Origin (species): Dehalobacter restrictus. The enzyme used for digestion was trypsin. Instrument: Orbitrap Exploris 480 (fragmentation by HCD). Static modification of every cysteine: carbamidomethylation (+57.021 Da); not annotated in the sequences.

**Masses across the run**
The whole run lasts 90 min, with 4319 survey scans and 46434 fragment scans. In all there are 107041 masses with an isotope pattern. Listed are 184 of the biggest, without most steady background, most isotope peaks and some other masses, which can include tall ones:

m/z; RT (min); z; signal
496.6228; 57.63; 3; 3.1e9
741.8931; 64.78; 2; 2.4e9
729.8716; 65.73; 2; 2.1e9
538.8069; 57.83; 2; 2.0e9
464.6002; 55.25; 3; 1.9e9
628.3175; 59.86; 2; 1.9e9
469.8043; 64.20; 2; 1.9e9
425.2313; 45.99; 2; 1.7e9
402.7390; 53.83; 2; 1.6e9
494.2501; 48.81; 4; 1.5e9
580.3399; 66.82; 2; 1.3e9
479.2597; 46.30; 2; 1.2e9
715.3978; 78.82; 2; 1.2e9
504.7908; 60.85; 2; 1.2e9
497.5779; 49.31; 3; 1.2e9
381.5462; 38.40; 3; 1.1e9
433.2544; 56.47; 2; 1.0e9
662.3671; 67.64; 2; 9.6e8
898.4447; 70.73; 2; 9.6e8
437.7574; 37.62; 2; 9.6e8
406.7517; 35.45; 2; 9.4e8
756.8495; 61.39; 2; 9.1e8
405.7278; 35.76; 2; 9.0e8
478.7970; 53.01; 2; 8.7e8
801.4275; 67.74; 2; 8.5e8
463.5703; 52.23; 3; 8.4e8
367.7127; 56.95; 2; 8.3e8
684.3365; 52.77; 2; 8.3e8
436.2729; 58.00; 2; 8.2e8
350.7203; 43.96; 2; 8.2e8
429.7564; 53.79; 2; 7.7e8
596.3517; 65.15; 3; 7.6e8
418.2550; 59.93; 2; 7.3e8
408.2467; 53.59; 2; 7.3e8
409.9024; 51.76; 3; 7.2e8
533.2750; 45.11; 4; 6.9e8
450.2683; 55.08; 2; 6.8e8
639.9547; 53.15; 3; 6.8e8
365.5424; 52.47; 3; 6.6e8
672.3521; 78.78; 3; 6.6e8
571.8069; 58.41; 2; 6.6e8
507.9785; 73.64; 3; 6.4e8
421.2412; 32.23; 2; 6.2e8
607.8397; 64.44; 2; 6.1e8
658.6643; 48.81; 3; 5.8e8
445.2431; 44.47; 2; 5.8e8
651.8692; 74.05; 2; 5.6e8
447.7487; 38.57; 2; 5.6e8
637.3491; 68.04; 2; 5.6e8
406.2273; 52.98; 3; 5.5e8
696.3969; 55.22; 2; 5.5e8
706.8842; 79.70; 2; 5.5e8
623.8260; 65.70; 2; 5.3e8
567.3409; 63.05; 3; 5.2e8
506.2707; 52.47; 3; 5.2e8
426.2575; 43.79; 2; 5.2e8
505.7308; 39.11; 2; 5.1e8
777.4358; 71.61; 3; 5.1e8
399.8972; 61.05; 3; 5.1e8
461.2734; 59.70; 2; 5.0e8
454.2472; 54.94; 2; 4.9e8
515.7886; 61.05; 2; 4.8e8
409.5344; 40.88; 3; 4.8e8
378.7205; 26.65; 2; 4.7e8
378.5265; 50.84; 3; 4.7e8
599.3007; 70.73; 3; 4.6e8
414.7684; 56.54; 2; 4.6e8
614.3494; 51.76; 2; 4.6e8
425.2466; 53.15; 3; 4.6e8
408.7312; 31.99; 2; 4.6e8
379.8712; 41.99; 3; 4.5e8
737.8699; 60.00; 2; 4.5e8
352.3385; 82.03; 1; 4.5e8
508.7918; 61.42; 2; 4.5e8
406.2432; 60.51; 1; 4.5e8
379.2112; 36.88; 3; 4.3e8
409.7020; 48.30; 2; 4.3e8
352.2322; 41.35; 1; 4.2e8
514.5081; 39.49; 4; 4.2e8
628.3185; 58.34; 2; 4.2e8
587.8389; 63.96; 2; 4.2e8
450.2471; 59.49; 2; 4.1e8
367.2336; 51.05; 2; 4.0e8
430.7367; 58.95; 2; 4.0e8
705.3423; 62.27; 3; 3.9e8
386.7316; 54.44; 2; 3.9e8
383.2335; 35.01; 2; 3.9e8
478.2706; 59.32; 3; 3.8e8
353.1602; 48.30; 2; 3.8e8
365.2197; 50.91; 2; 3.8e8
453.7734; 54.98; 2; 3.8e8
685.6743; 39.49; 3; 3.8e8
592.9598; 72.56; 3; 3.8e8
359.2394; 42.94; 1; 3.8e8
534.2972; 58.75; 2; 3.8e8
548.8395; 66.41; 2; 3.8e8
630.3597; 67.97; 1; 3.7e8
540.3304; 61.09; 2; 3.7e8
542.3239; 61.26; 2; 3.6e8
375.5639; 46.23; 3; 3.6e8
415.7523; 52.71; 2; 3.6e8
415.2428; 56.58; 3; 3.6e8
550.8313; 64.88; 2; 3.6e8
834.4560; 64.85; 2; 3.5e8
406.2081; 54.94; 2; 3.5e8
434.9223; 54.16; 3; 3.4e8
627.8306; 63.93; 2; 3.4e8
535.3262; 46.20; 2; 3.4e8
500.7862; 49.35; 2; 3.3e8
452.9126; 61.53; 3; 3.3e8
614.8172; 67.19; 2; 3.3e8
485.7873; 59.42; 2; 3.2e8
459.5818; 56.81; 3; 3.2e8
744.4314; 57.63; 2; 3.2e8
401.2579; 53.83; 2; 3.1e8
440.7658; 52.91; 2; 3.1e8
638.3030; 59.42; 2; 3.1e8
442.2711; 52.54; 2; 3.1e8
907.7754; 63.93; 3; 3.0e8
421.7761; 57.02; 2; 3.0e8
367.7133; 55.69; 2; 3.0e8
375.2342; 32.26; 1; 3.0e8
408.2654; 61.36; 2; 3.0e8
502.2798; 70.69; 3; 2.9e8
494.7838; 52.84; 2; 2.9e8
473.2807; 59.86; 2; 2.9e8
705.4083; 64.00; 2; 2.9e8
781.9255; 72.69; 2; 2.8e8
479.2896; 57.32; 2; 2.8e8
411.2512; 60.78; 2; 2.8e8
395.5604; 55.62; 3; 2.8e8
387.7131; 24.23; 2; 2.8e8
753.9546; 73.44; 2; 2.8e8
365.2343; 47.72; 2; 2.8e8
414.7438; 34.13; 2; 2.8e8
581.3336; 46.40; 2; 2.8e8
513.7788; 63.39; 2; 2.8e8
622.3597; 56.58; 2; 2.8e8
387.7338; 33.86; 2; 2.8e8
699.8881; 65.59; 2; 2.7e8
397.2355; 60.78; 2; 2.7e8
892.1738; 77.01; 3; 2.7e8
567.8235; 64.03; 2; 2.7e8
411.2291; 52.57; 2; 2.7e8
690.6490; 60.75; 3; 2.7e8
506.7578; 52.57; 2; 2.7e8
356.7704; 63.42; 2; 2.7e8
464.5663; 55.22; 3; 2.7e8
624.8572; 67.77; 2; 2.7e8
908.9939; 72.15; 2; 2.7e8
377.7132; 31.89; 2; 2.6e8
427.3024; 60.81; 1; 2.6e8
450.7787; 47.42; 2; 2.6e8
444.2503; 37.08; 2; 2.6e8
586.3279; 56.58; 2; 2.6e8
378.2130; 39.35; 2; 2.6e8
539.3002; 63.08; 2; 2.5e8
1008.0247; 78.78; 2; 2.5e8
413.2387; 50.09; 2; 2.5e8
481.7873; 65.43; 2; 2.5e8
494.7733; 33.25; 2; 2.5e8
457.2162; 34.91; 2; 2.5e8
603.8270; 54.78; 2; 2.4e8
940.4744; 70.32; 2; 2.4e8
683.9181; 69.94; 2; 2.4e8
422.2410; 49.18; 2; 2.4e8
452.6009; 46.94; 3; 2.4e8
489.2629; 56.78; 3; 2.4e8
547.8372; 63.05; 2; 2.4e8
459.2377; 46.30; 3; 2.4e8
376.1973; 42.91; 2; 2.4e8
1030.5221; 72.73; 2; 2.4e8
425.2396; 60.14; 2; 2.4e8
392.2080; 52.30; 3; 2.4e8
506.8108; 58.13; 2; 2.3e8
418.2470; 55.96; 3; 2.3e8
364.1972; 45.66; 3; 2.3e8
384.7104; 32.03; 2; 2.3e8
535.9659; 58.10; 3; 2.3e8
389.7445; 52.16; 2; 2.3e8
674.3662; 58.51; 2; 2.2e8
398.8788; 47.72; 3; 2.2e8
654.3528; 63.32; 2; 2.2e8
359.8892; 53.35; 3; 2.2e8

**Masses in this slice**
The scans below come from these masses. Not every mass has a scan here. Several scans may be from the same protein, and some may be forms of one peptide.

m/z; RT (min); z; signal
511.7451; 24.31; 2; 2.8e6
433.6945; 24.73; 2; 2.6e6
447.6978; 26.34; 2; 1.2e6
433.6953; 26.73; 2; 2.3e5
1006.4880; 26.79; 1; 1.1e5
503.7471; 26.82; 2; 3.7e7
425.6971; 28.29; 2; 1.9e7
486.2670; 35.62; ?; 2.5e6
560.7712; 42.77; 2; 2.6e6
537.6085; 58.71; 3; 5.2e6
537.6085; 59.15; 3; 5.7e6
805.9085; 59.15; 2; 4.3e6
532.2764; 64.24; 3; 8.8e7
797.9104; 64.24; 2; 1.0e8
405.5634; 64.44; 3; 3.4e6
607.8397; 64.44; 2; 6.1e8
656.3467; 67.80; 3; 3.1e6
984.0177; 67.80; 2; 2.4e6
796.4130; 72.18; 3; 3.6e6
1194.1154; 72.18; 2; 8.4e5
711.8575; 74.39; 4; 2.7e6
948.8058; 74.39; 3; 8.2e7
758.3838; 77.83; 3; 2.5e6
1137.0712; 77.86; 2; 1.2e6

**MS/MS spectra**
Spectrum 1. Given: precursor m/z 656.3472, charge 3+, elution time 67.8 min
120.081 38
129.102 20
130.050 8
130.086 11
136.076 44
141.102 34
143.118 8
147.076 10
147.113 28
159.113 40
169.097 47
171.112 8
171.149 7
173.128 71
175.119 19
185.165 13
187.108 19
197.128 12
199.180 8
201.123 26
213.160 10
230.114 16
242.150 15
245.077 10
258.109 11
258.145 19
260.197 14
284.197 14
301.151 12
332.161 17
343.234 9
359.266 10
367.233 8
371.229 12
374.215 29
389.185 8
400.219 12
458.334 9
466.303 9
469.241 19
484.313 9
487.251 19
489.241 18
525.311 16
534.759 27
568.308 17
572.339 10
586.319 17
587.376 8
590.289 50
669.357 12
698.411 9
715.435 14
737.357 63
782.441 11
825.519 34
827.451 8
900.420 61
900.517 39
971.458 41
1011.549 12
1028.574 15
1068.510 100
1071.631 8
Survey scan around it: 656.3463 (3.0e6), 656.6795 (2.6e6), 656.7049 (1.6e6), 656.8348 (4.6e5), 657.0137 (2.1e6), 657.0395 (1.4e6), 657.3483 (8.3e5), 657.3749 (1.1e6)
Matched peaks:
175.119	y1+ +R
374.215	y3+ +AQ
489.241	y4+ +D
590.289	y5+ +T
737.357	y6+ +F
900.420	y7+ +Y
971.458	y8+ +A
1068.510	y9+ +P
534.759	y9++
187.108	b2+ +SV
487.251	b5+ +TQA
586.319	b6+ +V
169.097	b2-H2O+
469.241	b5-H2O+
568.308	b6-H2O+
782.441	b8-H2O+
159.113	a2+
143.118	internal-AV-CO
171.112	internal-AV
173.128	internal-VT-CO
185.165	internal-VI-CO
197.128	internal-VP
201.123	internal-VT
213.160	internal-VI
230.114	internal-TQ
284.197	internal-AVI
301.151	internal-TQA
332.161	internal-PAY
400.219	internal-VTQA
120.081	imm. F
136.076	imm. Y
Rank 1: SVTQAVITVPAYFTDAQR
Estimated probability: 99%

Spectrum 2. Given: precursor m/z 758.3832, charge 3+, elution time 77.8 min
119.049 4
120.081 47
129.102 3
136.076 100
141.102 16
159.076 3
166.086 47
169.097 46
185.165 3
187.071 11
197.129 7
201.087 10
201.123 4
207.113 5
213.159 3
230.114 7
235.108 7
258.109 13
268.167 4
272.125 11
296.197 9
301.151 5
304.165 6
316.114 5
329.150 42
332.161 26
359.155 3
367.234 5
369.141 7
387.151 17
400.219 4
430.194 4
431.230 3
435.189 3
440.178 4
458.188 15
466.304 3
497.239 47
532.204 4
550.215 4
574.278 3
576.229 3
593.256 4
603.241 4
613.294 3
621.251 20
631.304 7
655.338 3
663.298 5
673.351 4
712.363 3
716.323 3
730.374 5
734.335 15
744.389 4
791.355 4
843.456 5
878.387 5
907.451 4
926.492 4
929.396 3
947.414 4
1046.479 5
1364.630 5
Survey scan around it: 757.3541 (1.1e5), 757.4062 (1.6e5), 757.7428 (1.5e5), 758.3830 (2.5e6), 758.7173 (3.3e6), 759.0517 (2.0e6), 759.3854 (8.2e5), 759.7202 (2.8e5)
Matched peaks:
166.086	y1+ +F
329.150	y2+ +Y
497.239	y4+ +PA
187.071	b2+ +AD
258.109	b3+ +A
387.151	b4+ +E
458.188	b5+ +A
621.251	b6+ +Y
734.335	b7+ +L
791.355	b8+ +G
878.387	b9+ +S
1364.630	b14+
369.141	b4-H2O+
440.178	b5-H2O+
603.241	b6-H2O+
716.323	b7-H2O+
947.414	b10-H2O+
1046.479	b11-H2O+
159.076	a2+
230.114	a3+
359.155	a4+
430.194	a5+
593.256	a6+
141.102	internal-PA-CO
169.097	internal-PA
185.165	internal-VI-CO
197.129	internal-VP
201.087	internal-AE
201.123	internal-VT
207.113	internal-AY-CO
213.159	internal-VI
235.108	internal-AY
268.167	internal-VPA
272.125	internal-AEA
301.151	internal-TQA
316.114	internal-DAE
332.161	internal-PAY
400.219	internal-VTQA
431.230	internal-VPAY
435.189	internal-AEAY
120.081	imm. F
136.076	imm. Y
Rank 1: ADAEAYLGSSVTQAVITVPAYF
Estimated probability: 99%

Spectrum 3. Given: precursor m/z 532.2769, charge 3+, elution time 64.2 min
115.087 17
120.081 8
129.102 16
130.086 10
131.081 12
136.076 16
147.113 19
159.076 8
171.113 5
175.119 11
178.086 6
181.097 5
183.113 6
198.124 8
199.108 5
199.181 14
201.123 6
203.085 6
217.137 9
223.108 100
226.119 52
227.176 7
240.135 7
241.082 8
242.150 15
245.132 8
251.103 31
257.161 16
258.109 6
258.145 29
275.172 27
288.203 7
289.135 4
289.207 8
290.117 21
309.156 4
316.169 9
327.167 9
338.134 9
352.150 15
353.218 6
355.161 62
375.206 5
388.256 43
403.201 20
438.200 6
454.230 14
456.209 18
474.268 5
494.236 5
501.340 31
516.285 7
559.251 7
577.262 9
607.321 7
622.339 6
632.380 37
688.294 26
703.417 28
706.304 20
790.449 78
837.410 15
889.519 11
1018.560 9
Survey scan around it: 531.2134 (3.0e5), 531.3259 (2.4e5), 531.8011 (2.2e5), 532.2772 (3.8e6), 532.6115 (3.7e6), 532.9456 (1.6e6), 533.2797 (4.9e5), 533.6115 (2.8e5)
Matched peaks:
147.113	y1+ +K
275.172	y2+ +Q
388.256	y3+ +L
501.340	y4+ +I
632.380	y5+ +M
703.417	y6+ +A
790.449	y7+ +S
889.519	y8+ +V
1018.560	y9+ +E
622.339	y11++ +PQ
251.103	b2+ +SY
352.150	b3+ +T
577.262	b5+ +PQ
706.304	b6+ +E
129.102	y1-H2O+
130.086	y1-NH3+
257.161	y2-H2O+
258.145	y2-NH3+
559.251	b5-H2O+
688.294	b6-H2O+
223.108	a2+
131.081	internal-SA-CO
159.076	internal-SA
171.113	internal-TP-CO
181.097	internal-TP-H2O
198.124	internal-PQ-CO
199.108	internal-TP
199.181	internal-IL-CO
203.085	internal-AM
217.137	internal-MI-CO
226.119	internal-PQ
227.176	internal-IL
242.150	internal-LQ
245.132	internal-MI
258.109	internal-QE
290.117	internal-SAM
309.156	internal-TPQ-H2O
316.169	internal-AMI
327.167	internal-TPQ
355.161	internal-PQE
403.201	internal-SAMI
454.230	internal-PQEV
456.209	internal-TPQE
136.076	imm. Y
Rank 1: SYTPQEVSAMILQK
Estimated probability: 99%

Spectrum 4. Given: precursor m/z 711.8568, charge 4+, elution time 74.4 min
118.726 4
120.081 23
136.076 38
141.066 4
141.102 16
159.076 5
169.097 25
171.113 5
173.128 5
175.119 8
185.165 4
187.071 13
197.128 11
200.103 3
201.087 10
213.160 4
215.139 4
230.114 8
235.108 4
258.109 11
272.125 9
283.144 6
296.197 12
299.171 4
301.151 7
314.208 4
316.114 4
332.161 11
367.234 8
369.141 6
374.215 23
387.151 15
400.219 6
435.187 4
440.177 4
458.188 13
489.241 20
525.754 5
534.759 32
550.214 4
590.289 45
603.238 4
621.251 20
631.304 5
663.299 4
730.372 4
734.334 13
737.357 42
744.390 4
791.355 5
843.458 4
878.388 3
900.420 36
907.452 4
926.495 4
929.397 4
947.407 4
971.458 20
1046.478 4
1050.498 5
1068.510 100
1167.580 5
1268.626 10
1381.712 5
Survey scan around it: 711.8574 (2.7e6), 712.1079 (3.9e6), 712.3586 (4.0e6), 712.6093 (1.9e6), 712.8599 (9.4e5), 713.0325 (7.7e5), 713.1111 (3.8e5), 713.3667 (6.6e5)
Against scan 2, the neutral mass is about 571.27 Da heavier. The peaks in common include scan 2's b2+, b3+, b4+, b5+, b6+, b7+, b8+ and b9+. Moved by the same mass: scan 2's y1+ to 737.357 (y6+ here), y2+ to 900.420 (y7+ here), y4+ to 1068.510 (y9+ here).
Matched peaks:
175.119	y1+ +R
374.215	y3+ +AQ
489.241	y4+ +D
590.289	y5+ +T
737.357	y6+ +F
900.420	y7+ +Y
971.458	y8+ +A
1068.510	y9+ +P
534.759	y9++
1167.580	y10+ +V
1268.626	y11+ +T
1381.712	y12+ +I
187.071	b2+ +AD
258.109	b3+ +A
387.151	b4+ +E
458.188	b5+ +A
621.251	b6+ +Y
734.334	b7+ +L
791.355	b8+ +G
878.388	b9+ +S
1050.498	y9-H2O+
525.754	y9-H2O++
369.141	b4-H2O+
440.177	b5-H2O+
603.238	b6-H2O+
947.407	b10-H2O+
1046.478	b11-H2O+
159.076	a2+
230.114	a3+
141.102	internal-PA-CO
169.097	internal-PA
171.113	internal-LG
185.165	internal-VI-CO
197.128	internal-VP
200.103	internal-QA
201.087	internal-AE
213.160	internal-VI
215.139	internal-IT
235.108	internal-AY
272.125	internal-AEA
296.197	internal-VIT-H2O
299.171	internal-QAV
301.151	internal-TQA
314.208	internal-VIT
316.114	internal-DAE
332.161	internal-PAY
400.219	internal-VTQA
435.187	internal-AEAY
120.081	imm. F
136.076	imm. Y
Rank 1: ADAEAYLGSSVTQAVITVPAYFTDAQR
Estimated probability: 99%

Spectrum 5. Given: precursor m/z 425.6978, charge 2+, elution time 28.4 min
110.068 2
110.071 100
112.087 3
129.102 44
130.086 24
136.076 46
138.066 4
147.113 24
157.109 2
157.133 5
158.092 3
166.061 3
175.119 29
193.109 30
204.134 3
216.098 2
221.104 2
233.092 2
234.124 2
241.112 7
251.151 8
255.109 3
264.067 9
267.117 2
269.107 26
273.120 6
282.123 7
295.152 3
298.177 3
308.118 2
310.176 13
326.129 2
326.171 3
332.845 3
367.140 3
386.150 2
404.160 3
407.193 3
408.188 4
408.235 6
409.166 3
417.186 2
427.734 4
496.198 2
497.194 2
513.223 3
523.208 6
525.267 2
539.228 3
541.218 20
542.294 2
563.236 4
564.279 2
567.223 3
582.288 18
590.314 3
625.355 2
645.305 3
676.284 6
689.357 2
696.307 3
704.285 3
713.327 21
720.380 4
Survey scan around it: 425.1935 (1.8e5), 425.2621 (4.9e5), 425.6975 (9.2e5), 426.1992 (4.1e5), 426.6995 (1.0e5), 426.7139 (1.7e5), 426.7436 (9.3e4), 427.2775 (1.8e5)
Matched peaks:
147.113	y1+ +K
310.176	y2+ +Y
525.267	y4+ +TN
582.288	y5+ +G
713.327	y6+ +M
269.107	b2+ +HM
326.129	b3+ +G
541.218	b5+ +TN
704.285	b6+ +Y
129.102	y1-H2O+
130.086	y1-NH3+
407.193	y3-NH3+
564.279	y5-H2O+
696.307	y6-NH3+
308.118	b3-H2O+
409.166	b4-H2O+
523.208	b5-H2O+
241.112	a2+
513.223	a5+
676.284	a6+
417.186	precursor-NH3++
216.098	internal-TN
255.109	internal-GTN-H2O
273.120	internal-GTN
404.160	internal-MGTN
110.071	imm. H
136.076	imm. Y
Rank 1: HMGTNYK
Estimated probability: 99%

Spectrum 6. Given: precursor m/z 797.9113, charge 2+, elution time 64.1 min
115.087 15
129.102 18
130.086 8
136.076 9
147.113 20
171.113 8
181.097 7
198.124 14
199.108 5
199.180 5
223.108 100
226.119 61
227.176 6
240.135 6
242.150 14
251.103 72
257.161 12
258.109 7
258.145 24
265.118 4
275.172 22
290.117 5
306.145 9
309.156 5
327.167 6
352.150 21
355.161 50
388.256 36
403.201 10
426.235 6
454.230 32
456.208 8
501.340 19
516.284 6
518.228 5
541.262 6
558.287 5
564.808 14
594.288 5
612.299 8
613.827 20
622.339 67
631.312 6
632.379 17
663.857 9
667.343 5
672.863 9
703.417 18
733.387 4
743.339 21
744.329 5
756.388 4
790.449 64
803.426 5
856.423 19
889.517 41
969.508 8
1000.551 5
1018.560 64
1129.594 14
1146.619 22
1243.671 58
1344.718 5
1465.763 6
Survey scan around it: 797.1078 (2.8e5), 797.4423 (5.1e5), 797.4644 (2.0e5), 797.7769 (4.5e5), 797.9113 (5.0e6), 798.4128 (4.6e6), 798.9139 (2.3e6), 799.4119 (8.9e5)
The same neutral mass as scan 3, in a different charge state and at about the same time. The peaks in common include that scan's y3+, y4+, y5+, y6+, y7+, y8+, y9+ and y11++.
Matched peaks:
147.113	y1+ +K
275.172	y2+ +Q
388.256	y3+ +L
501.340	y4+ +I
632.379	y5+ +M
703.417	y6+ +A
790.449	y7+ +S
889.517	y8+ +V
1018.560	y9+ +E
1146.619	y10+ +Q
1243.671	y11+ +P
622.339	y11++
1344.718	y12+ +T
672.863	y12++
251.103	b2+ +SY
352.150	b3+ +T
129.102	y1-H2O+
130.086	y1-NH3+
257.161	y2-H2O+
258.145	y2-NH3+
1000.551	y9-H2O+
1129.594	y10-NH3+
564.808	y10-H2O++
613.827	y11-NH3++
663.857	y12-H2O++
223.108	a2+
171.113	internal-TP-CO
181.097	internal-TP-H2O
198.124	internal-PQ-CO
199.108	internal-TP
199.180	internal-IL-CO
226.119	internal-PQ
227.176	internal-IL
242.150	internal-LQ
258.109	internal-QE
265.118	internal-YT
290.117	internal-SAM
309.156	internal-TPQ-H2O
327.167	internal-TPQ
355.161	internal-PQE
403.201	internal-SAMI
454.230	internal-PQEV
456.208	internal-TPQE
541.262	internal-PQEVS
612.299	internal-PQEVSA
136.076	imm. Y
Rank 1: SYTPQEVSAMILQK
Estimated probability: 99%

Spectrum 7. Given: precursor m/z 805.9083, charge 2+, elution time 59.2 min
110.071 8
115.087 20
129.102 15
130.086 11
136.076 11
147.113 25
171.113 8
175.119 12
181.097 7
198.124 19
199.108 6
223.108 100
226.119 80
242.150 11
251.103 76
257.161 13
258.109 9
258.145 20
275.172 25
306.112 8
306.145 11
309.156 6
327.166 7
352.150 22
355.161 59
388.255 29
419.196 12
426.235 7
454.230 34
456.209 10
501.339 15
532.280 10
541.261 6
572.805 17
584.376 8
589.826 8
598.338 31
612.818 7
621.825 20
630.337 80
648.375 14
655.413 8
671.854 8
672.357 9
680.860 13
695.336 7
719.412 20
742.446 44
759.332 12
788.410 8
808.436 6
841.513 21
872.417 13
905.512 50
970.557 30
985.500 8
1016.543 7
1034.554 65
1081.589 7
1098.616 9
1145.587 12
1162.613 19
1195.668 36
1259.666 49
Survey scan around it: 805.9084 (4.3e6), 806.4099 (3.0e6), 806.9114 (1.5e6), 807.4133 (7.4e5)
Against scan 3, this peptide measures about 15.99 Da heavier. Recurring here: that scan's b2+, b3+, y1+, y2+, y3+ and y4+. Moved by the same mass, divided by the ion's charge: scan 3's y5+ to 648.375, y6+ to 719.412, y8+ to 905.512, y9+ to 1034.554, y11++ to 630.337.
Matched peaks:
147.113	y1+ +K
275.172	y2+ +Q
388.255	y3+ +L
501.339	y4+ +I
648.375	y5+ +M[Oxidation]
719.412	y6+ +A
905.512	y8+ +VS
1034.554	y9+ +E
1162.613	y10+ +Q
1259.666	y11+ +P
630.337	y11++
680.860	y12++ +T
251.103	b2+ +SY
352.150	b3+ +T
129.102	y1-H2O+
130.086	y1-NH3+
257.161	y2-H2O+
258.145	y2-NH3+
584.376	y5-CH4SO+
655.413	y6-CH4SO+
742.446	y7-CH4SO+
841.513	y8-CH4SO+
970.557	y9-CH4SO+
1016.543	y9-H2O+
1098.616	y10-CH4SO+
1145.587	y10-NH3+
572.805	y10-H2O++
1195.668	y11-CH4SO+
598.338	y11-CH4SO++
621.825	y11-NH3++
671.854	y12-H2O++
223.108	a2+
171.113	internal-TP-CO
181.097	internal-TP-H2O
198.124	internal-PQ-CO
199.108	internal-TP
226.119	internal-PQ
242.150	internal-LQ
258.109	internal-QE
306.112	internal-SAM[Oxidation]
309.156	internal-TPQ-H2O
327.166	internal-TPQ
355.161	internal-PQE
419.196	internal-SAM[Oxidation]I
454.230	internal-PQEV
456.209	internal-TPQE
541.261	internal-PQEVS
136.076	imm. Y
672.357	y12-H2O++ M+1
Rank 1: SYTPQEVSAM[Oxidation]ILQK
Estimated probability: 99%

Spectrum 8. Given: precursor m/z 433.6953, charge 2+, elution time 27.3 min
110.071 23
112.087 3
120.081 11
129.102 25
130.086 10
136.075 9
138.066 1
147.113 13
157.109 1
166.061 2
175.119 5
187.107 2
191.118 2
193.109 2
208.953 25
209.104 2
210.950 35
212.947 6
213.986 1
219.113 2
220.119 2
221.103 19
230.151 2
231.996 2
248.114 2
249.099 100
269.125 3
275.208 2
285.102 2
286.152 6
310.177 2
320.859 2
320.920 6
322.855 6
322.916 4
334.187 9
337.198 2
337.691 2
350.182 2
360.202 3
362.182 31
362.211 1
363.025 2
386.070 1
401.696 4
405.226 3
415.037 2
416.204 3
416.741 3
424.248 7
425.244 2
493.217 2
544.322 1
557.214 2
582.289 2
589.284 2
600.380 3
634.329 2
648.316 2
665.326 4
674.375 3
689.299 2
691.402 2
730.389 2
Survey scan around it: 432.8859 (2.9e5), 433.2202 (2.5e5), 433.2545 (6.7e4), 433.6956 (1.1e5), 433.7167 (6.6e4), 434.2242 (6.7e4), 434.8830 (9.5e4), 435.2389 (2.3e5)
Compared with scan 5, the neutral mass is about 16.00 Da heavier. Shared peaks include that scan's y1+, y2+ and y5+. Shifted by that mass: scan 5's b2+ to 285.102, b5+ to 557.214.
Matched peaks:
147.113	y1+ +K
310.177	y2+ +Y
582.289	y5+ +GTN
285.102	b2+ +HM[Oxidation]
557.214	b5+ +GTN
129.102	y1-H2O+
130.086	y1-NH3+
665.326	y6-CH4SO+
221.103	b2-CH4SO+
493.217	b5-CH4SO+
401.696	precursor-CH4SO++
110.071	imm. H
136.075	imm. Y
Rank 1: HM[Oxidation]GTNYK
Estimated probability: 90%

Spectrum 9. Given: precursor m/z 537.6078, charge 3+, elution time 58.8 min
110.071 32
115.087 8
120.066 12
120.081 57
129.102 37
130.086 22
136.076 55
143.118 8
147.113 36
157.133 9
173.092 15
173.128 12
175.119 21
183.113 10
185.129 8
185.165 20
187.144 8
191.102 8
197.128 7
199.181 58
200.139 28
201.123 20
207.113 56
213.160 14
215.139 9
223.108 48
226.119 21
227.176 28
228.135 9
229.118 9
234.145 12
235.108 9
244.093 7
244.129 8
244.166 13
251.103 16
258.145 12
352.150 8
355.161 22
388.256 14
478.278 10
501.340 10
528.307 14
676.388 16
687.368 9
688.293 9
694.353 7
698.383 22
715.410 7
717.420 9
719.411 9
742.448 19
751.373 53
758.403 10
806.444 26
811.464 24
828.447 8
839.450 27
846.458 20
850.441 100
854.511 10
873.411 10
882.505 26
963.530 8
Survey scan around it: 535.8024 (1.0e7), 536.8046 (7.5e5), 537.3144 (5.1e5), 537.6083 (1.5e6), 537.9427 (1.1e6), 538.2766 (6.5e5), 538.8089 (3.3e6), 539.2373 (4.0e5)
Same neutral mass as scan 7, in a different charge state and at about the same time. Recurring here: scan 7's b2+, b3+, y1+, y3+, y4+ and y6+.
Matched peaks:
147.113	y1+ +K
388.256	y3+ +LQ
501.340	y4+ +I
719.411	y6+ +AM[Oxidation]
806.444	y7+ +S
251.103	b2+ +SY
352.150	b3+ +T
129.102	y1-H2O+
130.086	y1-NH3+
258.145	y2-NH3+
742.448	y7-CH4SO+
688.293	b6-H2O+
223.108	a2+
355.161	internal-PQE
136.076	imm. Y
Rank 1: SYTPQEVSAM[Oxidation]ILQK
Estimated probability: 98%

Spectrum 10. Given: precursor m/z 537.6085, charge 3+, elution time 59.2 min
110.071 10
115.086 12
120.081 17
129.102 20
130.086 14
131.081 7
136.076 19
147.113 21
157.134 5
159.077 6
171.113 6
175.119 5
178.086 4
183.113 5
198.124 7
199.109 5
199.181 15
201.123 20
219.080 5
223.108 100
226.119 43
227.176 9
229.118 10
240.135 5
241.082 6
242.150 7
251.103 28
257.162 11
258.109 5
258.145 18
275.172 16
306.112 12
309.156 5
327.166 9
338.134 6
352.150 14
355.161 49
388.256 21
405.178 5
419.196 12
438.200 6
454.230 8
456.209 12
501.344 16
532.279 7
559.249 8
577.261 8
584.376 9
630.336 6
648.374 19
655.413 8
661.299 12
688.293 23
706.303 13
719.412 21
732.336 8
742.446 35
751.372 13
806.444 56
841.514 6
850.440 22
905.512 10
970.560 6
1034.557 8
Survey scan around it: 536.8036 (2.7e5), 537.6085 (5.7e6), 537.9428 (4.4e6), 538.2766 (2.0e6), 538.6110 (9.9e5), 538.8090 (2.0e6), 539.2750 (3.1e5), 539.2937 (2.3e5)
The same neutral mass as scan 7, in a different charge state and at about the same time. The peaks in common include scan 7's y2+, y3+, y4+, y5+, y6+, y8+, y9+ and y11++.
Matched peaks:
147.113	y1+ +K
275.172	y2+ +Q
388.256	y3+ +L
501.344	y4+ +I
648.374	y5+ +M[Oxidation]
719.412	y6+ +A
806.444	y7+ +S
905.512	y8+ +V
1034.557	y9+ +E
630.336	y11++ +PQ
251.103	b2+ +SY
352.150	b3+ +T
577.261	b5+ +PQ
706.303	b6+ +E
129.102	y1-H2O+
130.086	y1-NH3+
257.162	y2-H2O+
258.145	y2-NH3+
584.376	y5-CH4SO+
655.413	y6-CH4SO+
742.446	y7-CH4SO+
841.514	y8-CH4SO+
970.560	y9-CH4SO+
559.249	b5-H2O+
688.293	b6-H2O+
223.108	a2+
131.081	internal-SA-CO
159.077	internal-SA
171.113	internal-TP-CO
198.124	internal-PQ-CO
199.109	internal-TP
199.181	internal-IL-CO
201.123	internal-EV-CO
219.080	internal-AM[Oxidation]
226.119	internal-PQ
227.176	internal-IL
229.118	internal-EV
242.150	internal-LQ
258.109	internal-QE
306.112	internal-SAM[Oxidation]
309.156	internal-TPQ-H2O
327.166	internal-TPQ
355.161	internal-PQE
405.178	internal-VSAM[Oxidation]
419.196	internal-SAM[Oxidation]I
454.230	internal-PQEV
456.209	internal-TPQE
136.076	imm. Y
Rank 1: SYTPQEVSAM[Oxidation]ILQK
Estimated probability: 99%

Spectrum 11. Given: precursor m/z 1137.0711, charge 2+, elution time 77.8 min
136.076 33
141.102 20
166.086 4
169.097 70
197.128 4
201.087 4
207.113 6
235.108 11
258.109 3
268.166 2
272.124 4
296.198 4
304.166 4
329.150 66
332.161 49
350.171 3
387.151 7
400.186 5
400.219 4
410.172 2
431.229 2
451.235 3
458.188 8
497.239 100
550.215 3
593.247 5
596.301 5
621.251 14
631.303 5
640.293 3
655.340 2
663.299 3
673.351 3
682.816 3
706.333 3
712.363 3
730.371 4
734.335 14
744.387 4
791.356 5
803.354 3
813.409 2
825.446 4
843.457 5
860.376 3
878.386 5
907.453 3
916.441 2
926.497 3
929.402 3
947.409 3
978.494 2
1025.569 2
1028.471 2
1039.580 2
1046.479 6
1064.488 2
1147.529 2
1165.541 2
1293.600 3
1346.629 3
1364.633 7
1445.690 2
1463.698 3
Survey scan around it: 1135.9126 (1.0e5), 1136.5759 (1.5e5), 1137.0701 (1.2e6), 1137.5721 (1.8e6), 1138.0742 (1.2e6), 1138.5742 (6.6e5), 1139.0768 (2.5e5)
The same neutral mass as scan 2, in a different charge state and at about the same time. The peaks in common include scan 2's b6+, b7+, b8+, b9+, b14+, y1+, y2+ and y4+.
Matched peaks:
166.086	y1+ +F
329.150	y2+ +Y
400.186	y3+ +A
497.239	y4+ +P
596.301	y5+ +V
258.109	b3+ +ADA
387.151	b4+ +E
458.188	b5+ +A
621.251	b6+ +Y
734.335	b7+ +L
791.356	b8+ +G
878.386	b9+ +S
1064.488	b11+ +SV
1165.541	b12+ +T
1293.600	b13+ +Q
1364.633	b14+ +A
1463.698	b15+ +V
860.376	b9-H2O+
947.409	b10-H2O+
1046.479	b11-H2O+
1147.529	b12-H2O+
1346.629	b14-H2O+
1445.690	b15-H2O+
141.102	internal-PA-CO
169.097	internal-PA
197.128	internal-VP
201.087	internal-AE
207.113	internal-AY-CO
235.108	internal-AY
268.166	internal-VPA
272.124	internal-AEA
332.161	internal-PAY
400.219	internal-VTQA
431.229	internal-VPAY
136.076	imm. Y
Rank 1: ADAEAYLGSSVTQAVITVPAYF
Estimated probability: 99%

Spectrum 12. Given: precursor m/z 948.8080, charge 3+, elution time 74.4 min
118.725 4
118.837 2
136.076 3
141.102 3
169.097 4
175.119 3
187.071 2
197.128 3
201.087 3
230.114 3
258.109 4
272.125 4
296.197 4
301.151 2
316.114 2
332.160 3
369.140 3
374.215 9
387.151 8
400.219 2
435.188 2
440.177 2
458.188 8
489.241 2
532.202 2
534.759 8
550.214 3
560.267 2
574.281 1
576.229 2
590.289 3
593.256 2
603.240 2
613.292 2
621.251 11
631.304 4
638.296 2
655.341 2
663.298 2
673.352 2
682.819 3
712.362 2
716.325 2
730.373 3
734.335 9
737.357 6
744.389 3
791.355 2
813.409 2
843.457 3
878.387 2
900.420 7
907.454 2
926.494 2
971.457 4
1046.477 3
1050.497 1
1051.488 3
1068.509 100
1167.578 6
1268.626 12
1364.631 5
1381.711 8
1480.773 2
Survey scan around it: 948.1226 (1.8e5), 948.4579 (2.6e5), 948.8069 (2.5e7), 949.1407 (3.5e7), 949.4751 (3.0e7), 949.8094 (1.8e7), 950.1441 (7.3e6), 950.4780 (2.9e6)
The same neutral mass as scan 4, at another charge and at about the same time. Recurring here: that scan's y6+, y7+, y8+, y9+, y9++, y10+, y11+ and y12+.
Matched peaks:
175.119	y1+ +R
374.215	y3+ +AQ
489.241	y4+ +D
590.289	y5+ +T
737.357	y6+ +F
900.420	y7+ +Y
971.457	y8+ +A
1068.509	y9+ +P
534.759	y9++
1167.578	y10+ +V
1268.626	y11+ +T
1381.711	y12+ +I
1480.773	y13+ +V
187.071	b2+ +AD
258.109	b3+ +A
387.151	b4+ +E
458.188	b5+ +A
621.251	b6+ +Y
734.335	b7+ +L
791.355	b8+ +G
878.387	b9+ +S
1364.631	b14+
1050.497	y9-H2O+
1051.488	y9-NH3+
369.140	b4-H2O+
440.177	b5-H2O+
603.240	b6-H2O+
716.325	b7-H2O+
1046.477	b11-H2O+
230.114	a3+
593.256	a6+
141.102	internal-PA-CO
169.097	internal-PA
197.128	internal-VP
201.087	internal-AE
272.125	internal-AEA
301.151	internal-TQA
316.114	internal-DAE
332.160	internal-PAY
400.219	internal-VTQA
435.188	internal-AEAY
136.076	imm. Y
Rank 1: ADAEAYLGSSVTQAVITVPAYFTDAQR
Estimated probability: 99%

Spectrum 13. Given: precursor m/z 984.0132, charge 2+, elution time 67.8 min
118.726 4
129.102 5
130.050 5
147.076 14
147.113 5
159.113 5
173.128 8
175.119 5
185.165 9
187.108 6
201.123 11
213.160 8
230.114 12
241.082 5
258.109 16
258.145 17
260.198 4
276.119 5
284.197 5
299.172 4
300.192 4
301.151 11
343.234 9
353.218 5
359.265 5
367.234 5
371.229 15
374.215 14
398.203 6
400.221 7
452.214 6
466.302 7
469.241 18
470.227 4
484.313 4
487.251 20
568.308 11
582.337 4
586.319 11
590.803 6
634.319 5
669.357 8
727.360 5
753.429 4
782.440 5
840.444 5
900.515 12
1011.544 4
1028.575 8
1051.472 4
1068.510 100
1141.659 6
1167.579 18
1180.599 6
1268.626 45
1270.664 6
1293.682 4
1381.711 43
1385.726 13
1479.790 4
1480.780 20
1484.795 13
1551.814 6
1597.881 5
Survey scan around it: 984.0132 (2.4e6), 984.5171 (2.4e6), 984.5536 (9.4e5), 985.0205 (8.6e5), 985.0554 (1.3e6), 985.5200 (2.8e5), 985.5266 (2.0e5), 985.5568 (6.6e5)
The same neutral mass as scan 1, at another charge and at about the same time. The peaks in common include that scan's b2+, b5+, b6+, y1+, y3+ and y9+.
Matched peaks:
175.119	y1+ +R
374.215	y3+ +AQ
1068.510	y9+
1167.579	y10+ +V
1268.626	y11+ +T
1381.711	y12+ +I
1480.780	y13+ +V
1551.814	y14+ +A
840.444	y15++ +Q
187.108	b2+ +SV
487.251	b5+ +TQA
586.319	b6+ +V
398.203	b4-H2O+
469.241	b5-H2O+
470.227	b5-NH3+
568.308	b6-H2O+
782.440	b8-H2O+
159.113	a2+
173.128	internal-VT-CO
185.165	internal-VI-CO
201.123	internal-VT
213.160	internal-VI
230.114	internal-TQ
284.197	internal-AVI
299.172	internal-QAV
301.151	internal-TQA
400.221	internal-VTQA
Rank 1: SVTQAVITVPAYFTDAQR
Estimated probability: 99%

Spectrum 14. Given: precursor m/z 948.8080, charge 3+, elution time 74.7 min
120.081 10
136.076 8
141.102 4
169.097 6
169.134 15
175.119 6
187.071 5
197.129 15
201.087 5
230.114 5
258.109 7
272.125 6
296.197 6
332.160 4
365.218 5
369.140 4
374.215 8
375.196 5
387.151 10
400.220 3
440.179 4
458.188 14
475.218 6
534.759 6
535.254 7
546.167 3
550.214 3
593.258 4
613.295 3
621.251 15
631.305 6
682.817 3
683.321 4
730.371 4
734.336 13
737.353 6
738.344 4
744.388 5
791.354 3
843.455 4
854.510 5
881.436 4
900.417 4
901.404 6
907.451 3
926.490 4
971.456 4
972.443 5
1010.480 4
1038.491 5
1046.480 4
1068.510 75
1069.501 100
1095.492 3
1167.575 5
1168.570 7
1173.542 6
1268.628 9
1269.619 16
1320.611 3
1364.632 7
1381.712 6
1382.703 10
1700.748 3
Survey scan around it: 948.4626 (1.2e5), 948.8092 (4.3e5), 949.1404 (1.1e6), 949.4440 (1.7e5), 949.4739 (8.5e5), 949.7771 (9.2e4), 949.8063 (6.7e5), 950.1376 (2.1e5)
Same precursor as scan 12 and at about the same time. The peaks in common include that scan's y6+, y7+, y8+, y9+, y9++, y10+, y11+ and y12+.
Matched peaks:
175.119	y1+ +R
374.215	y3+ +AQ
737.353	y6+ +FTD
900.417	y7+ +Y
971.456	y8+ +A
1068.510	y9+ +P
534.759	y9++
1167.575	y10+ +V
1268.628	y11+ +T
1381.712	y12+ +I
187.071	b2+ +AD
258.109	b3+ +A
387.151	b4+ +E
458.188	b5+ +A
621.251	b6+ +Y
734.336	b7+ +L
791.354	b8+ +G
1364.632	b14+
369.140	b4-H2O+
440.179	b5-H2O+
1046.480	b11-H2O+
230.114	a3+
593.258	a6+
141.102	internal-PA-CO
169.097	internal-PA
169.134	internal-VP-CO
197.129	internal-VP
201.087	internal-AE
272.125	internal-AEA
332.160	internal-PAY
400.220	internal-VTQA
120.081	imm. F
136.076	imm. Y
1168.570	y10+ M+1
1382.703	y12+ M+1
Rank 1: ADAEAYLGSSVTQAVITVPAYFTDAQR
Estimated probability: 99%

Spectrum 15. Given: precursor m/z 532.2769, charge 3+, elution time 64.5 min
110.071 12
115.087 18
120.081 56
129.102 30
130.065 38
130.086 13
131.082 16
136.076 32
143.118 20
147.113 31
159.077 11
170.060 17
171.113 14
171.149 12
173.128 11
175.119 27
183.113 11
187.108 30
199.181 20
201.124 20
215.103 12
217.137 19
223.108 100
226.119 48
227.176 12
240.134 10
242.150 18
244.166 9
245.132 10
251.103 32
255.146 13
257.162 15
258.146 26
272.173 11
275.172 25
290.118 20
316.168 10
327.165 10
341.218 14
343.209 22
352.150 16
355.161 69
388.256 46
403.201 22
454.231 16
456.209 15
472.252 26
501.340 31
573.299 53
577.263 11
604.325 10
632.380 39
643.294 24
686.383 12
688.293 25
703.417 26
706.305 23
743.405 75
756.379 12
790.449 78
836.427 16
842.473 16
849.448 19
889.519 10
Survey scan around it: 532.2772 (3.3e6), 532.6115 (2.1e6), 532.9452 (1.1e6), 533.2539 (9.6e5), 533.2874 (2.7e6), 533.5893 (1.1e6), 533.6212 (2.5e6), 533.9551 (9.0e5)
Same precursor as scan 3 and at about the same time. Shared peaks include that scan's y1+, y2+, y3+, y4+, y5+, y6+, y7+ and y8+.
Matched peaks:
147.113	y1+ +K
275.172	y2+ +Q
388.256	y3+ +L
501.340	y4+ +I
632.380	y5+ +M
703.417	y6+ +A
790.449	y7+ +S
889.519	y8+ +V
251.103	b2+ +SY
352.150	b3+ +T
577.263	b5+ +PQ
706.305	b6+ +E
129.102	y1-H2O+
130.086	y1-NH3+
257.162	y2-H2O+
258.146	y2-NH3+
688.293	b6-H2O+
223.108	a2+
290.118	internal-SAM
316.168	internal-AMI
327.165	internal-TPQ
355.161	internal-PQE
403.201	internal-SAMI
454.231	internal-PQEV
456.209	internal-TPQE
136.076	imm. Y
Rank 1: SYTPQEVSAMILQK
Estimated probability: 99%

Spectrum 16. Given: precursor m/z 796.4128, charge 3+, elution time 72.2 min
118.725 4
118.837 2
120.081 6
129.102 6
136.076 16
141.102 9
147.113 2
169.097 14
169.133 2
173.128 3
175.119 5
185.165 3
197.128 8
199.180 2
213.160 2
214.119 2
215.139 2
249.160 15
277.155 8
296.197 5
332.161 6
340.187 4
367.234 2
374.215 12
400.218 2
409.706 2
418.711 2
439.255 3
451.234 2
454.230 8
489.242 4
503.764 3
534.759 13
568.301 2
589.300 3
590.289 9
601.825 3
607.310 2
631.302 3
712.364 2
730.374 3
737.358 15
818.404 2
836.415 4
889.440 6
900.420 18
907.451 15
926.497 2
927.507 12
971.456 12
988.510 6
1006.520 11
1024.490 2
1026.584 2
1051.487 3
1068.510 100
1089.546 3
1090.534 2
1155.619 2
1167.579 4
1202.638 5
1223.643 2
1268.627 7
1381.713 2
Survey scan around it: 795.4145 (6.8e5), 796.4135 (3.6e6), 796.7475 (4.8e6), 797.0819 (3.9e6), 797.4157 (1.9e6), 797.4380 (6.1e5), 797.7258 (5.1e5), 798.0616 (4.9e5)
Against scan 1, this peptide measures about 420.20 Da heavier. The peaks in common include scan 1's y3+, y4+, y5+, y6+, y7+, y8+, y9+ and y9++. Moved by the same mass: that scan's b2+ to 607.310 (b6+ here), b5+ to 907.451 (b9+ here), b6+ to 1006.520 (b10+ here).
Matched peaks:
175.119	y1+ +R
374.215	y3+ +AQ
489.242	y4+ +D
590.289	y5+ +T
737.358	y6+ +F
900.420	y7+ +Y
971.456	y8+ +A
1068.510	y9+ +P
534.759	y9++
1167.579	y10+ +V
1268.627	y11+ +T
1381.713	y12+ +I
277.155	b2+ +YL
607.310	b6+
836.415	b8+ +TQ
907.451	b9+ +A
1006.520	b10+ +V
1051.487	y9-NH3+
589.300	b6-H2O+
818.404	b8-H2O+
889.440	b9-H2O+
988.510	b10-H2O+
1202.638	b12-H2O+
249.160	a2+
141.102	internal-PA-CO
169.097	internal-PA
169.133	internal-VP-CO
185.165	internal-VI-CO
197.128	internal-VP
213.160	internal-VI
215.139	internal-IT
332.161	internal-PAY
400.218	internal-VTQA
120.081	imm. F
136.076	imm. Y
Rank 1: YLGSSVTQAVITVPAYFTDAQR
Estimated probability: 99%

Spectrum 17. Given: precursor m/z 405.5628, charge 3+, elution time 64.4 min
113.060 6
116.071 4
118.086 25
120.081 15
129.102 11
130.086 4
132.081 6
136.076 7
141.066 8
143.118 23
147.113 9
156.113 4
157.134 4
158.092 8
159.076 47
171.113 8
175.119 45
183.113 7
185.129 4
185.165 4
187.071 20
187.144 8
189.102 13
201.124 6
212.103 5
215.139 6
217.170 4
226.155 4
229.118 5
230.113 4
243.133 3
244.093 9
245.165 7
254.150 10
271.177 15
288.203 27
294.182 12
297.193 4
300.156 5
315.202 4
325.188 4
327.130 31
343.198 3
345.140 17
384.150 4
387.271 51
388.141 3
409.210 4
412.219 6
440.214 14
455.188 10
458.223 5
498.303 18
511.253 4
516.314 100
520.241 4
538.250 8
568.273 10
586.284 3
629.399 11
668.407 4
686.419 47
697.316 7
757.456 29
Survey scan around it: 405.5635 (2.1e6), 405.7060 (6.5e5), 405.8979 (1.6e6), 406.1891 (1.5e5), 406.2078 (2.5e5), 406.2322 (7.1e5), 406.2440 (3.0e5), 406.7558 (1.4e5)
Matched peaks:
175.119	y1+ +R
288.203	y2+ +L
387.271	y3+ +V
516.314	y4+ +E
629.399	y5+ +L
315.202	y5++
686.419	y6+ +G
757.456	y7+ +A
187.071	b2+ +DA
244.093	b3+ +G
345.140	b4+ +T
458.223	b5+ +I
586.284	b7+ +AG
158.092	y1-NH3+
271.177	y2-NH3+
498.303	y4-H2O+
668.407	y6-H2O+
327.130	b4-H2O+
440.214	b5-H2O+
511.253	b6-H2O+
568.273	b7-H2O+
159.076	a2+
143.118	internal-GL-CO
157.134	internal-IA-CO
171.113	internal-GL
185.129	internal-IA
187.144	internal-TI-CO
201.124	internal-EV-CO
212.103	internal-AGT-H2O
215.139	internal-TI
229.118	internal-EV
230.113	internal-AGT
243.133	internal-LE
300.156	internal-GLE
343.198	internal-AGTI
Rank 1: DAGTIAGLEVLR
Estimated probability: 99%

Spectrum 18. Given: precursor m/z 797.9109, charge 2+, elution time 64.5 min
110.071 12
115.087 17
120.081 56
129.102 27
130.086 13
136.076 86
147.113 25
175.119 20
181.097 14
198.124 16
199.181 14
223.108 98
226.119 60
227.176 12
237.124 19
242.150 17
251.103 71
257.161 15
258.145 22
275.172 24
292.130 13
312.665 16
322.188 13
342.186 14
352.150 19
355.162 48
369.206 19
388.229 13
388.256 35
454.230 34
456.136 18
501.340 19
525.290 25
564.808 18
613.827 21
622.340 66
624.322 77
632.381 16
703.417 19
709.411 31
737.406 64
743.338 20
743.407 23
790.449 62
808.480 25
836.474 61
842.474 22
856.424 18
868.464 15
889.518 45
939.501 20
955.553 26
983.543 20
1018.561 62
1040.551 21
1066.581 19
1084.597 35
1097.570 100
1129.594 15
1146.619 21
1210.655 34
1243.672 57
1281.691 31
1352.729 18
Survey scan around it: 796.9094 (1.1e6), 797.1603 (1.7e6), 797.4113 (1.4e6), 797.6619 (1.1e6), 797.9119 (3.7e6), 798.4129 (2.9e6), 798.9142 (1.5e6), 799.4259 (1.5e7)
Same precursor as scan 6 and at about the same time. Recurring here: scan 6's y5+, y6+, y7+, y8+, y9+, y10+, y11+ and y11++.
Matched peaks:
147.113	y1+ +K
275.172	y2+ +Q
388.256	y3+ +L
501.340	y4+ +I
632.381	y5+ +M
703.417	y6+ +A
790.449	y7+ +S
889.518	y8+ +V
1018.561	y9+ +E
1146.619	y10+ +Q
1243.672	y11+ +P
622.340	y11++
251.103	b2+ +SY
352.150	b3+ +T
129.102	y1-H2O+
130.086	y1-NH3+
257.161	y2-H2O+
258.145	y2-NH3+
1129.594	y10-NH3+
564.808	y10-H2O++
613.827	y11-NH3++
223.108	a2+
198.124	internal-PQ-CO
199.181	internal-IL-CO
226.119	internal-PQ
227.176	internal-IL
242.150	internal-LQ
355.162	internal-PQE
454.230	internal-PQEV
136.076	imm. Y
Rank 1: SYTPQEVSAMILQK
Estimated probability: 99%
Probable second peptide in the scan: RANPANIVFTYQGDGDLAAIGTAETIHAAAR, 4+, precursor 796.91. Ions: y1+ 175.119, b3+ 342.186, y4+ 388.229, y5+ 525.290, b6+ 624.322, b7+ 737.406, b8+ 836.474, y8+ 868.464, y9+ 939.501, b9+ 983.543, y10+ 1040.551, b10+ 1084.597, y11+ 1097.570, y12+ 1210.655, y13+ 1281.691, y14+ 1352.729

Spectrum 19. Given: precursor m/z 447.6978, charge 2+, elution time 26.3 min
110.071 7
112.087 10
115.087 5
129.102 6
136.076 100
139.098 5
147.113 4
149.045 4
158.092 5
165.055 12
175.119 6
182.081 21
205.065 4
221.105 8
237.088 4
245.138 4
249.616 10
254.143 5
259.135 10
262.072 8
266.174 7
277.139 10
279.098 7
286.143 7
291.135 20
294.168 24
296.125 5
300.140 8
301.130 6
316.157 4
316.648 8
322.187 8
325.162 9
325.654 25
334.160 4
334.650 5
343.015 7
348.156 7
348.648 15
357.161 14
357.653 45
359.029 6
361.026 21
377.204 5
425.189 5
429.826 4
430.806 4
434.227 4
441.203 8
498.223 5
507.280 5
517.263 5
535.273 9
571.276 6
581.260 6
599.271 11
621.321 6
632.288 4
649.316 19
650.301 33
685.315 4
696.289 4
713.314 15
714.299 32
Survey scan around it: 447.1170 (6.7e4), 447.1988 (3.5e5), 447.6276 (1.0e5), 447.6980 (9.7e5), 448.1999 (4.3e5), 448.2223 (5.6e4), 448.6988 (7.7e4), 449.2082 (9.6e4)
Matched peaks:
182.081	y1+ +Y
296.125	y2+ +N
294.168	b2+ +RH
441.203	b3+ +M[Oxidation]
498.223	b4+ +G
249.616	b4++
599.271	b5+ +T
300.140	b5++
713.314	b6+ +N
357.161	b6++
279.098	y2-NH3+
277.139	b2-NH3+
377.204	b3-CH4SO+
434.227	b4-CH4SO+
535.273	b5-CH4SO+
581.260	b5-H2O+
291.135	b5-H2O++
649.316	b6-CH4SO+
696.289	b6-NH3+
348.156	b6-H2O++
348.648	b6-NH3++
266.174	a2+
571.276	a5+
685.315	a6+
205.065	internal-M[Oxidation]G
110.071	imm. H
112.087	imm. R-NH3
136.076	imm. Y
Rank 1: RHM[Oxidation]GTNY
Estimated probability: 98%

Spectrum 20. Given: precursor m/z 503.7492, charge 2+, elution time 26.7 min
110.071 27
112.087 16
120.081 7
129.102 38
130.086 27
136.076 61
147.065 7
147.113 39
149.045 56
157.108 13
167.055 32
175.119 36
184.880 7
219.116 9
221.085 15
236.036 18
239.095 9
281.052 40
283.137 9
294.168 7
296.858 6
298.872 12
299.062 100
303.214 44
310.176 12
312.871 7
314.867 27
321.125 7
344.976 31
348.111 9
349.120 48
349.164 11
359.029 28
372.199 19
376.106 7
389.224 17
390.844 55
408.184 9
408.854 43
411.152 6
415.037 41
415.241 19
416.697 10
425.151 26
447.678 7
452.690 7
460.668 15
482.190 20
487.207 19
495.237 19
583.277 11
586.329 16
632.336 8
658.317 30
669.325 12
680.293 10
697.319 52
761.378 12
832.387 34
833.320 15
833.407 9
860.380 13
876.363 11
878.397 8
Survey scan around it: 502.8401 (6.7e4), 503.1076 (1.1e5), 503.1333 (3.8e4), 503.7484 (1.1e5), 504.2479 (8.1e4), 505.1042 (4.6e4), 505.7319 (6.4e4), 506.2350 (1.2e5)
Against scan 5, the neutral mass is about 156.10 Da heavier. The peaks in common include scan 5's y1+ and y2+. Shifted by that mass: that scan's b5+ to 697.319 (b6+ here), b6+ to 860.380 (b7+ here).
Matched peaks:
147.113	y1+ +K
310.176	y2+ +Y
294.168	b2+ +RH
583.277	b5+ +MGT
697.319	b6+ +N
349.164	b6++
860.380	b7+ +Y
129.102	y1-H2O+
130.086	y1-NH3+
416.697	y7-H2O++
408.184	b3-NH3+
283.137	b5-H2O++
680.293	b6-NH3+
669.325	a6+
832.387	a7+
495.237	precursor-NH3++
110.071	imm. H
112.087	imm. R-NH3
136.076	imm. Y
Rank 1: RHMGTNYK
Estimated probability: 98%

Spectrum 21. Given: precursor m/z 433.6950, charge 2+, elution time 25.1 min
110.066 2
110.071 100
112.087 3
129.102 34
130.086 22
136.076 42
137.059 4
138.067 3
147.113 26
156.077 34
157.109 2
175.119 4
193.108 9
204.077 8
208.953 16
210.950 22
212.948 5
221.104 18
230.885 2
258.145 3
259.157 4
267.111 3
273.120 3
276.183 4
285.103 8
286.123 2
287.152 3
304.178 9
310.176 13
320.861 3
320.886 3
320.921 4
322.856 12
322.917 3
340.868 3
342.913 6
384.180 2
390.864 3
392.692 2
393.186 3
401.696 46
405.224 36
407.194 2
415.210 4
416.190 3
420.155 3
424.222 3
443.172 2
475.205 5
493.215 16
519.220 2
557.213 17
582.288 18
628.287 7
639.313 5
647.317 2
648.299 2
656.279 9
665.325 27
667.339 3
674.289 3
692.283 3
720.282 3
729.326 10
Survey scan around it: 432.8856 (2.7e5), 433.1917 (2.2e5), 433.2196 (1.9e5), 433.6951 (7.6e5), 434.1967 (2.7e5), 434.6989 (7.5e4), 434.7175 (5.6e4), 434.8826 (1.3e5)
Same precursor as scan 8, but 2 min earlier. Recurring here: that scan's b2+, b5+, y1+, y2+ and y5+.
Matched peaks:
147.113	y1+ +K
310.176	y2+ +Y
424.222	y3+ +N
582.288	y5+ +GT
729.326	y6+ +M[Oxidation]
285.103	b2+ +HM[Oxidation]
443.172	b4+ +GT
557.213	b5+ +N
720.282	b6+ +Y
129.102	y1-H2O+
130.086	y1-NH3+
407.194	y3-NH3+
665.325	y6-CH4SO+
221.104	b2-CH4SO+
493.215	b5-CH4SO+
656.279	b6-CH4SO+
692.283	a6+
401.696	precursor-CH4SO++
273.120	internal-GTN
420.155	internal-M[Oxidation]GTN
110.071	imm. H
136.076	imm. Y
Rank 1: HM[Oxidation]GTNYK
Estimated probability: 99%

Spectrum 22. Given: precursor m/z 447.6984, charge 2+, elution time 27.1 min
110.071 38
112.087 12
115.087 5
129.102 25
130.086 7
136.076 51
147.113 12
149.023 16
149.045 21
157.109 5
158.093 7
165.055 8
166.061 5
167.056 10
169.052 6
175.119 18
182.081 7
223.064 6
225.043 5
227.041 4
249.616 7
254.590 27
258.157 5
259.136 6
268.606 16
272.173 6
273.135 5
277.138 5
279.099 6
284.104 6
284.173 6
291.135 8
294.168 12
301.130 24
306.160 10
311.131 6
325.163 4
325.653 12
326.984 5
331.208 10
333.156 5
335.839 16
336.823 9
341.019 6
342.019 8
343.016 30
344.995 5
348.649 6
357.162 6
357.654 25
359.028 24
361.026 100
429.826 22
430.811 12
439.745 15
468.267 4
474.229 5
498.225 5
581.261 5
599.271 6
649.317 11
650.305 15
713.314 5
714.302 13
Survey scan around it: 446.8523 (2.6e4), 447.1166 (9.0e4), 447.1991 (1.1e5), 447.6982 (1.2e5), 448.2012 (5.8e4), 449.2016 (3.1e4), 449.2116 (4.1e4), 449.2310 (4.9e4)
Matched peaks:
182.081	y1+ +Y
294.168	b2+ +RH
498.225	b4+ +M[Oxidation]G
249.616	b4++
599.271	b5+ +T
713.314	b6+ +N
357.162	b6++
279.099	y2-NH3+
277.138	b2-NH3+
581.261	b5-H2O+
291.135	b5-H2O++
649.317	b6-CH4SO+
348.649	b6-NH3++
110.071	imm. H
112.087	imm. R-NH3
136.076	imm. Y
Rank 1: RHM[Oxidation]GTNY
Estimated probability: 40%

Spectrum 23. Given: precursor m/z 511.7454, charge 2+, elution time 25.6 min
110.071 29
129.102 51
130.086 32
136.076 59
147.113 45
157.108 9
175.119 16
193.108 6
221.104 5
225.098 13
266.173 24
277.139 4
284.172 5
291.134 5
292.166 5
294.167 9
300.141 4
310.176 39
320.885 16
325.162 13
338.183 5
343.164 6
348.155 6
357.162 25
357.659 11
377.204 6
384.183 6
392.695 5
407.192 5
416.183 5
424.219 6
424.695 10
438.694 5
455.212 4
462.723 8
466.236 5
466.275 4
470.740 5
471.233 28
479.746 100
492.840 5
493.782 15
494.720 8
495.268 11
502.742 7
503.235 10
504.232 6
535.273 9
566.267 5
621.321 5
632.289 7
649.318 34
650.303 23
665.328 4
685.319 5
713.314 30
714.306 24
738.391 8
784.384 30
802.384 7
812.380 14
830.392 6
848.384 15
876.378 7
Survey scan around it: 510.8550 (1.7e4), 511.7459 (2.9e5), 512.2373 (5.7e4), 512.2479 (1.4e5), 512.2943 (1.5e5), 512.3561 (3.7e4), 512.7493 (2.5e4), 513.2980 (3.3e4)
Against scan 20, the neutral mass is about 15.99 Da heavier. Shared peaks include that scan's b2+, y1+ and y2+. Moved by the same mass, divided by the ion's charge: that scan's b6+ to 713.314, b6++ to 357.162, b7+ to 876.378.
Matched peaks:
147.113	y1+ +K
310.176	y2+ +Y
424.219	y3+ +N
294.167	b2+ +RH
300.141	b5++ +M[Oxidation]GT
713.314	b6+ +N
357.162	b6++
876.378	b7+ +Y
438.694	b7++
129.102	y1-H2O+
130.086	y1-NH3+
292.166	y2-H2O+
407.192	y3-NH3+
665.328	y6-CH4SO+
802.384	y7-CH4SO+
277.139	b2-NH3+
377.204	b3-CH4SO+
535.273	b5-CH4SO+
291.134	b5-H2O++
649.318	b6-CH4SO+
348.155	b6-H2O++
812.380	b7-CH4SO+
266.173	a2+
685.319	a6+
848.384	a7+
479.746	precursor-CH4SO++
502.742	precursor-H2O++
503.235	precursor-NH3++
110.071	imm. H
136.076	imm. Y
Rank 1: RHM[Oxidation]GTNYK
Estimated probability: 99%

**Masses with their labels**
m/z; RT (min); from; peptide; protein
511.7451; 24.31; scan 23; RHM[Oxidation]GTNYK; dnaK
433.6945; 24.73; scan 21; HM[Oxidation]GTNYK; dnaK
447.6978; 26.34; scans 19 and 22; RHM[Oxidation]GTNY; dnaK
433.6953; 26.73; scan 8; HM[Oxidation]GTNYK; dnaK
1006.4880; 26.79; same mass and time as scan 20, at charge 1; RHMGTNYK; dnaK
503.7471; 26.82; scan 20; RHMGTNYK; dnaK
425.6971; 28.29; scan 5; HMGTNYK; dnaK
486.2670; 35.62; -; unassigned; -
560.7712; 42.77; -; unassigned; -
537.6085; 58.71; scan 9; SYTPQEVSAM[Oxidation]ILQK; dnaK
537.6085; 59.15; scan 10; SYTPQEVSAM[Oxidation]ILQK; dnaK
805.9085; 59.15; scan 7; SYTPQEVSAM[Oxidation]ILQK; dnaK
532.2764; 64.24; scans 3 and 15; SYTPQEVSAMILQK; dnaK
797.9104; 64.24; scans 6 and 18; SYTPQEVSAMILQK; dnaK
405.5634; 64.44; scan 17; DAGTIAGLEVLR; dnaK
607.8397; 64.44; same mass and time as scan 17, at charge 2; DAGTIAGLEVLR; dnaK
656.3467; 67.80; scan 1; SVTQAVITVPAYFTDAQR; dnaK
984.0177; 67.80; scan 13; SVTQAVITVPAYFTDAQR; dnaK
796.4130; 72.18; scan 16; YLGSSVTQAVITVPAYFTDAQR; dnaK
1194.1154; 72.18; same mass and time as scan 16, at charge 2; YLGSSVTQAVITVPAYFTDAQR; dnaK
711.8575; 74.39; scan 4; ADAEAYLGSSVTQAVITVPAYFTDAQR; dnaK
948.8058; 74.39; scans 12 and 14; ADAEAYLGSSVTQAVITVPAYFTDAQR; dnaK
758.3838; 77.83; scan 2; ADAEAYLGSSVTQAVITVPAYF; dnaK
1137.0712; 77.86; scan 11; ADAEAYLGSSVTQAVITVPAYF; dnaK

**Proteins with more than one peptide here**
- Scans 1, 2, 3, 4, 5, 6, 7, 8, 9, 10, 11, 12, 13, 14, 15, 16, 17, 18, 19, 20, 21 and 23: 9 peptides of Chaperone protein DnaK (dnaK, A0A857DFR9). These scans cover residues 71-78, 85-98, 101-127 and 132-143 of its 619 residues. Scan 22 may belong here too.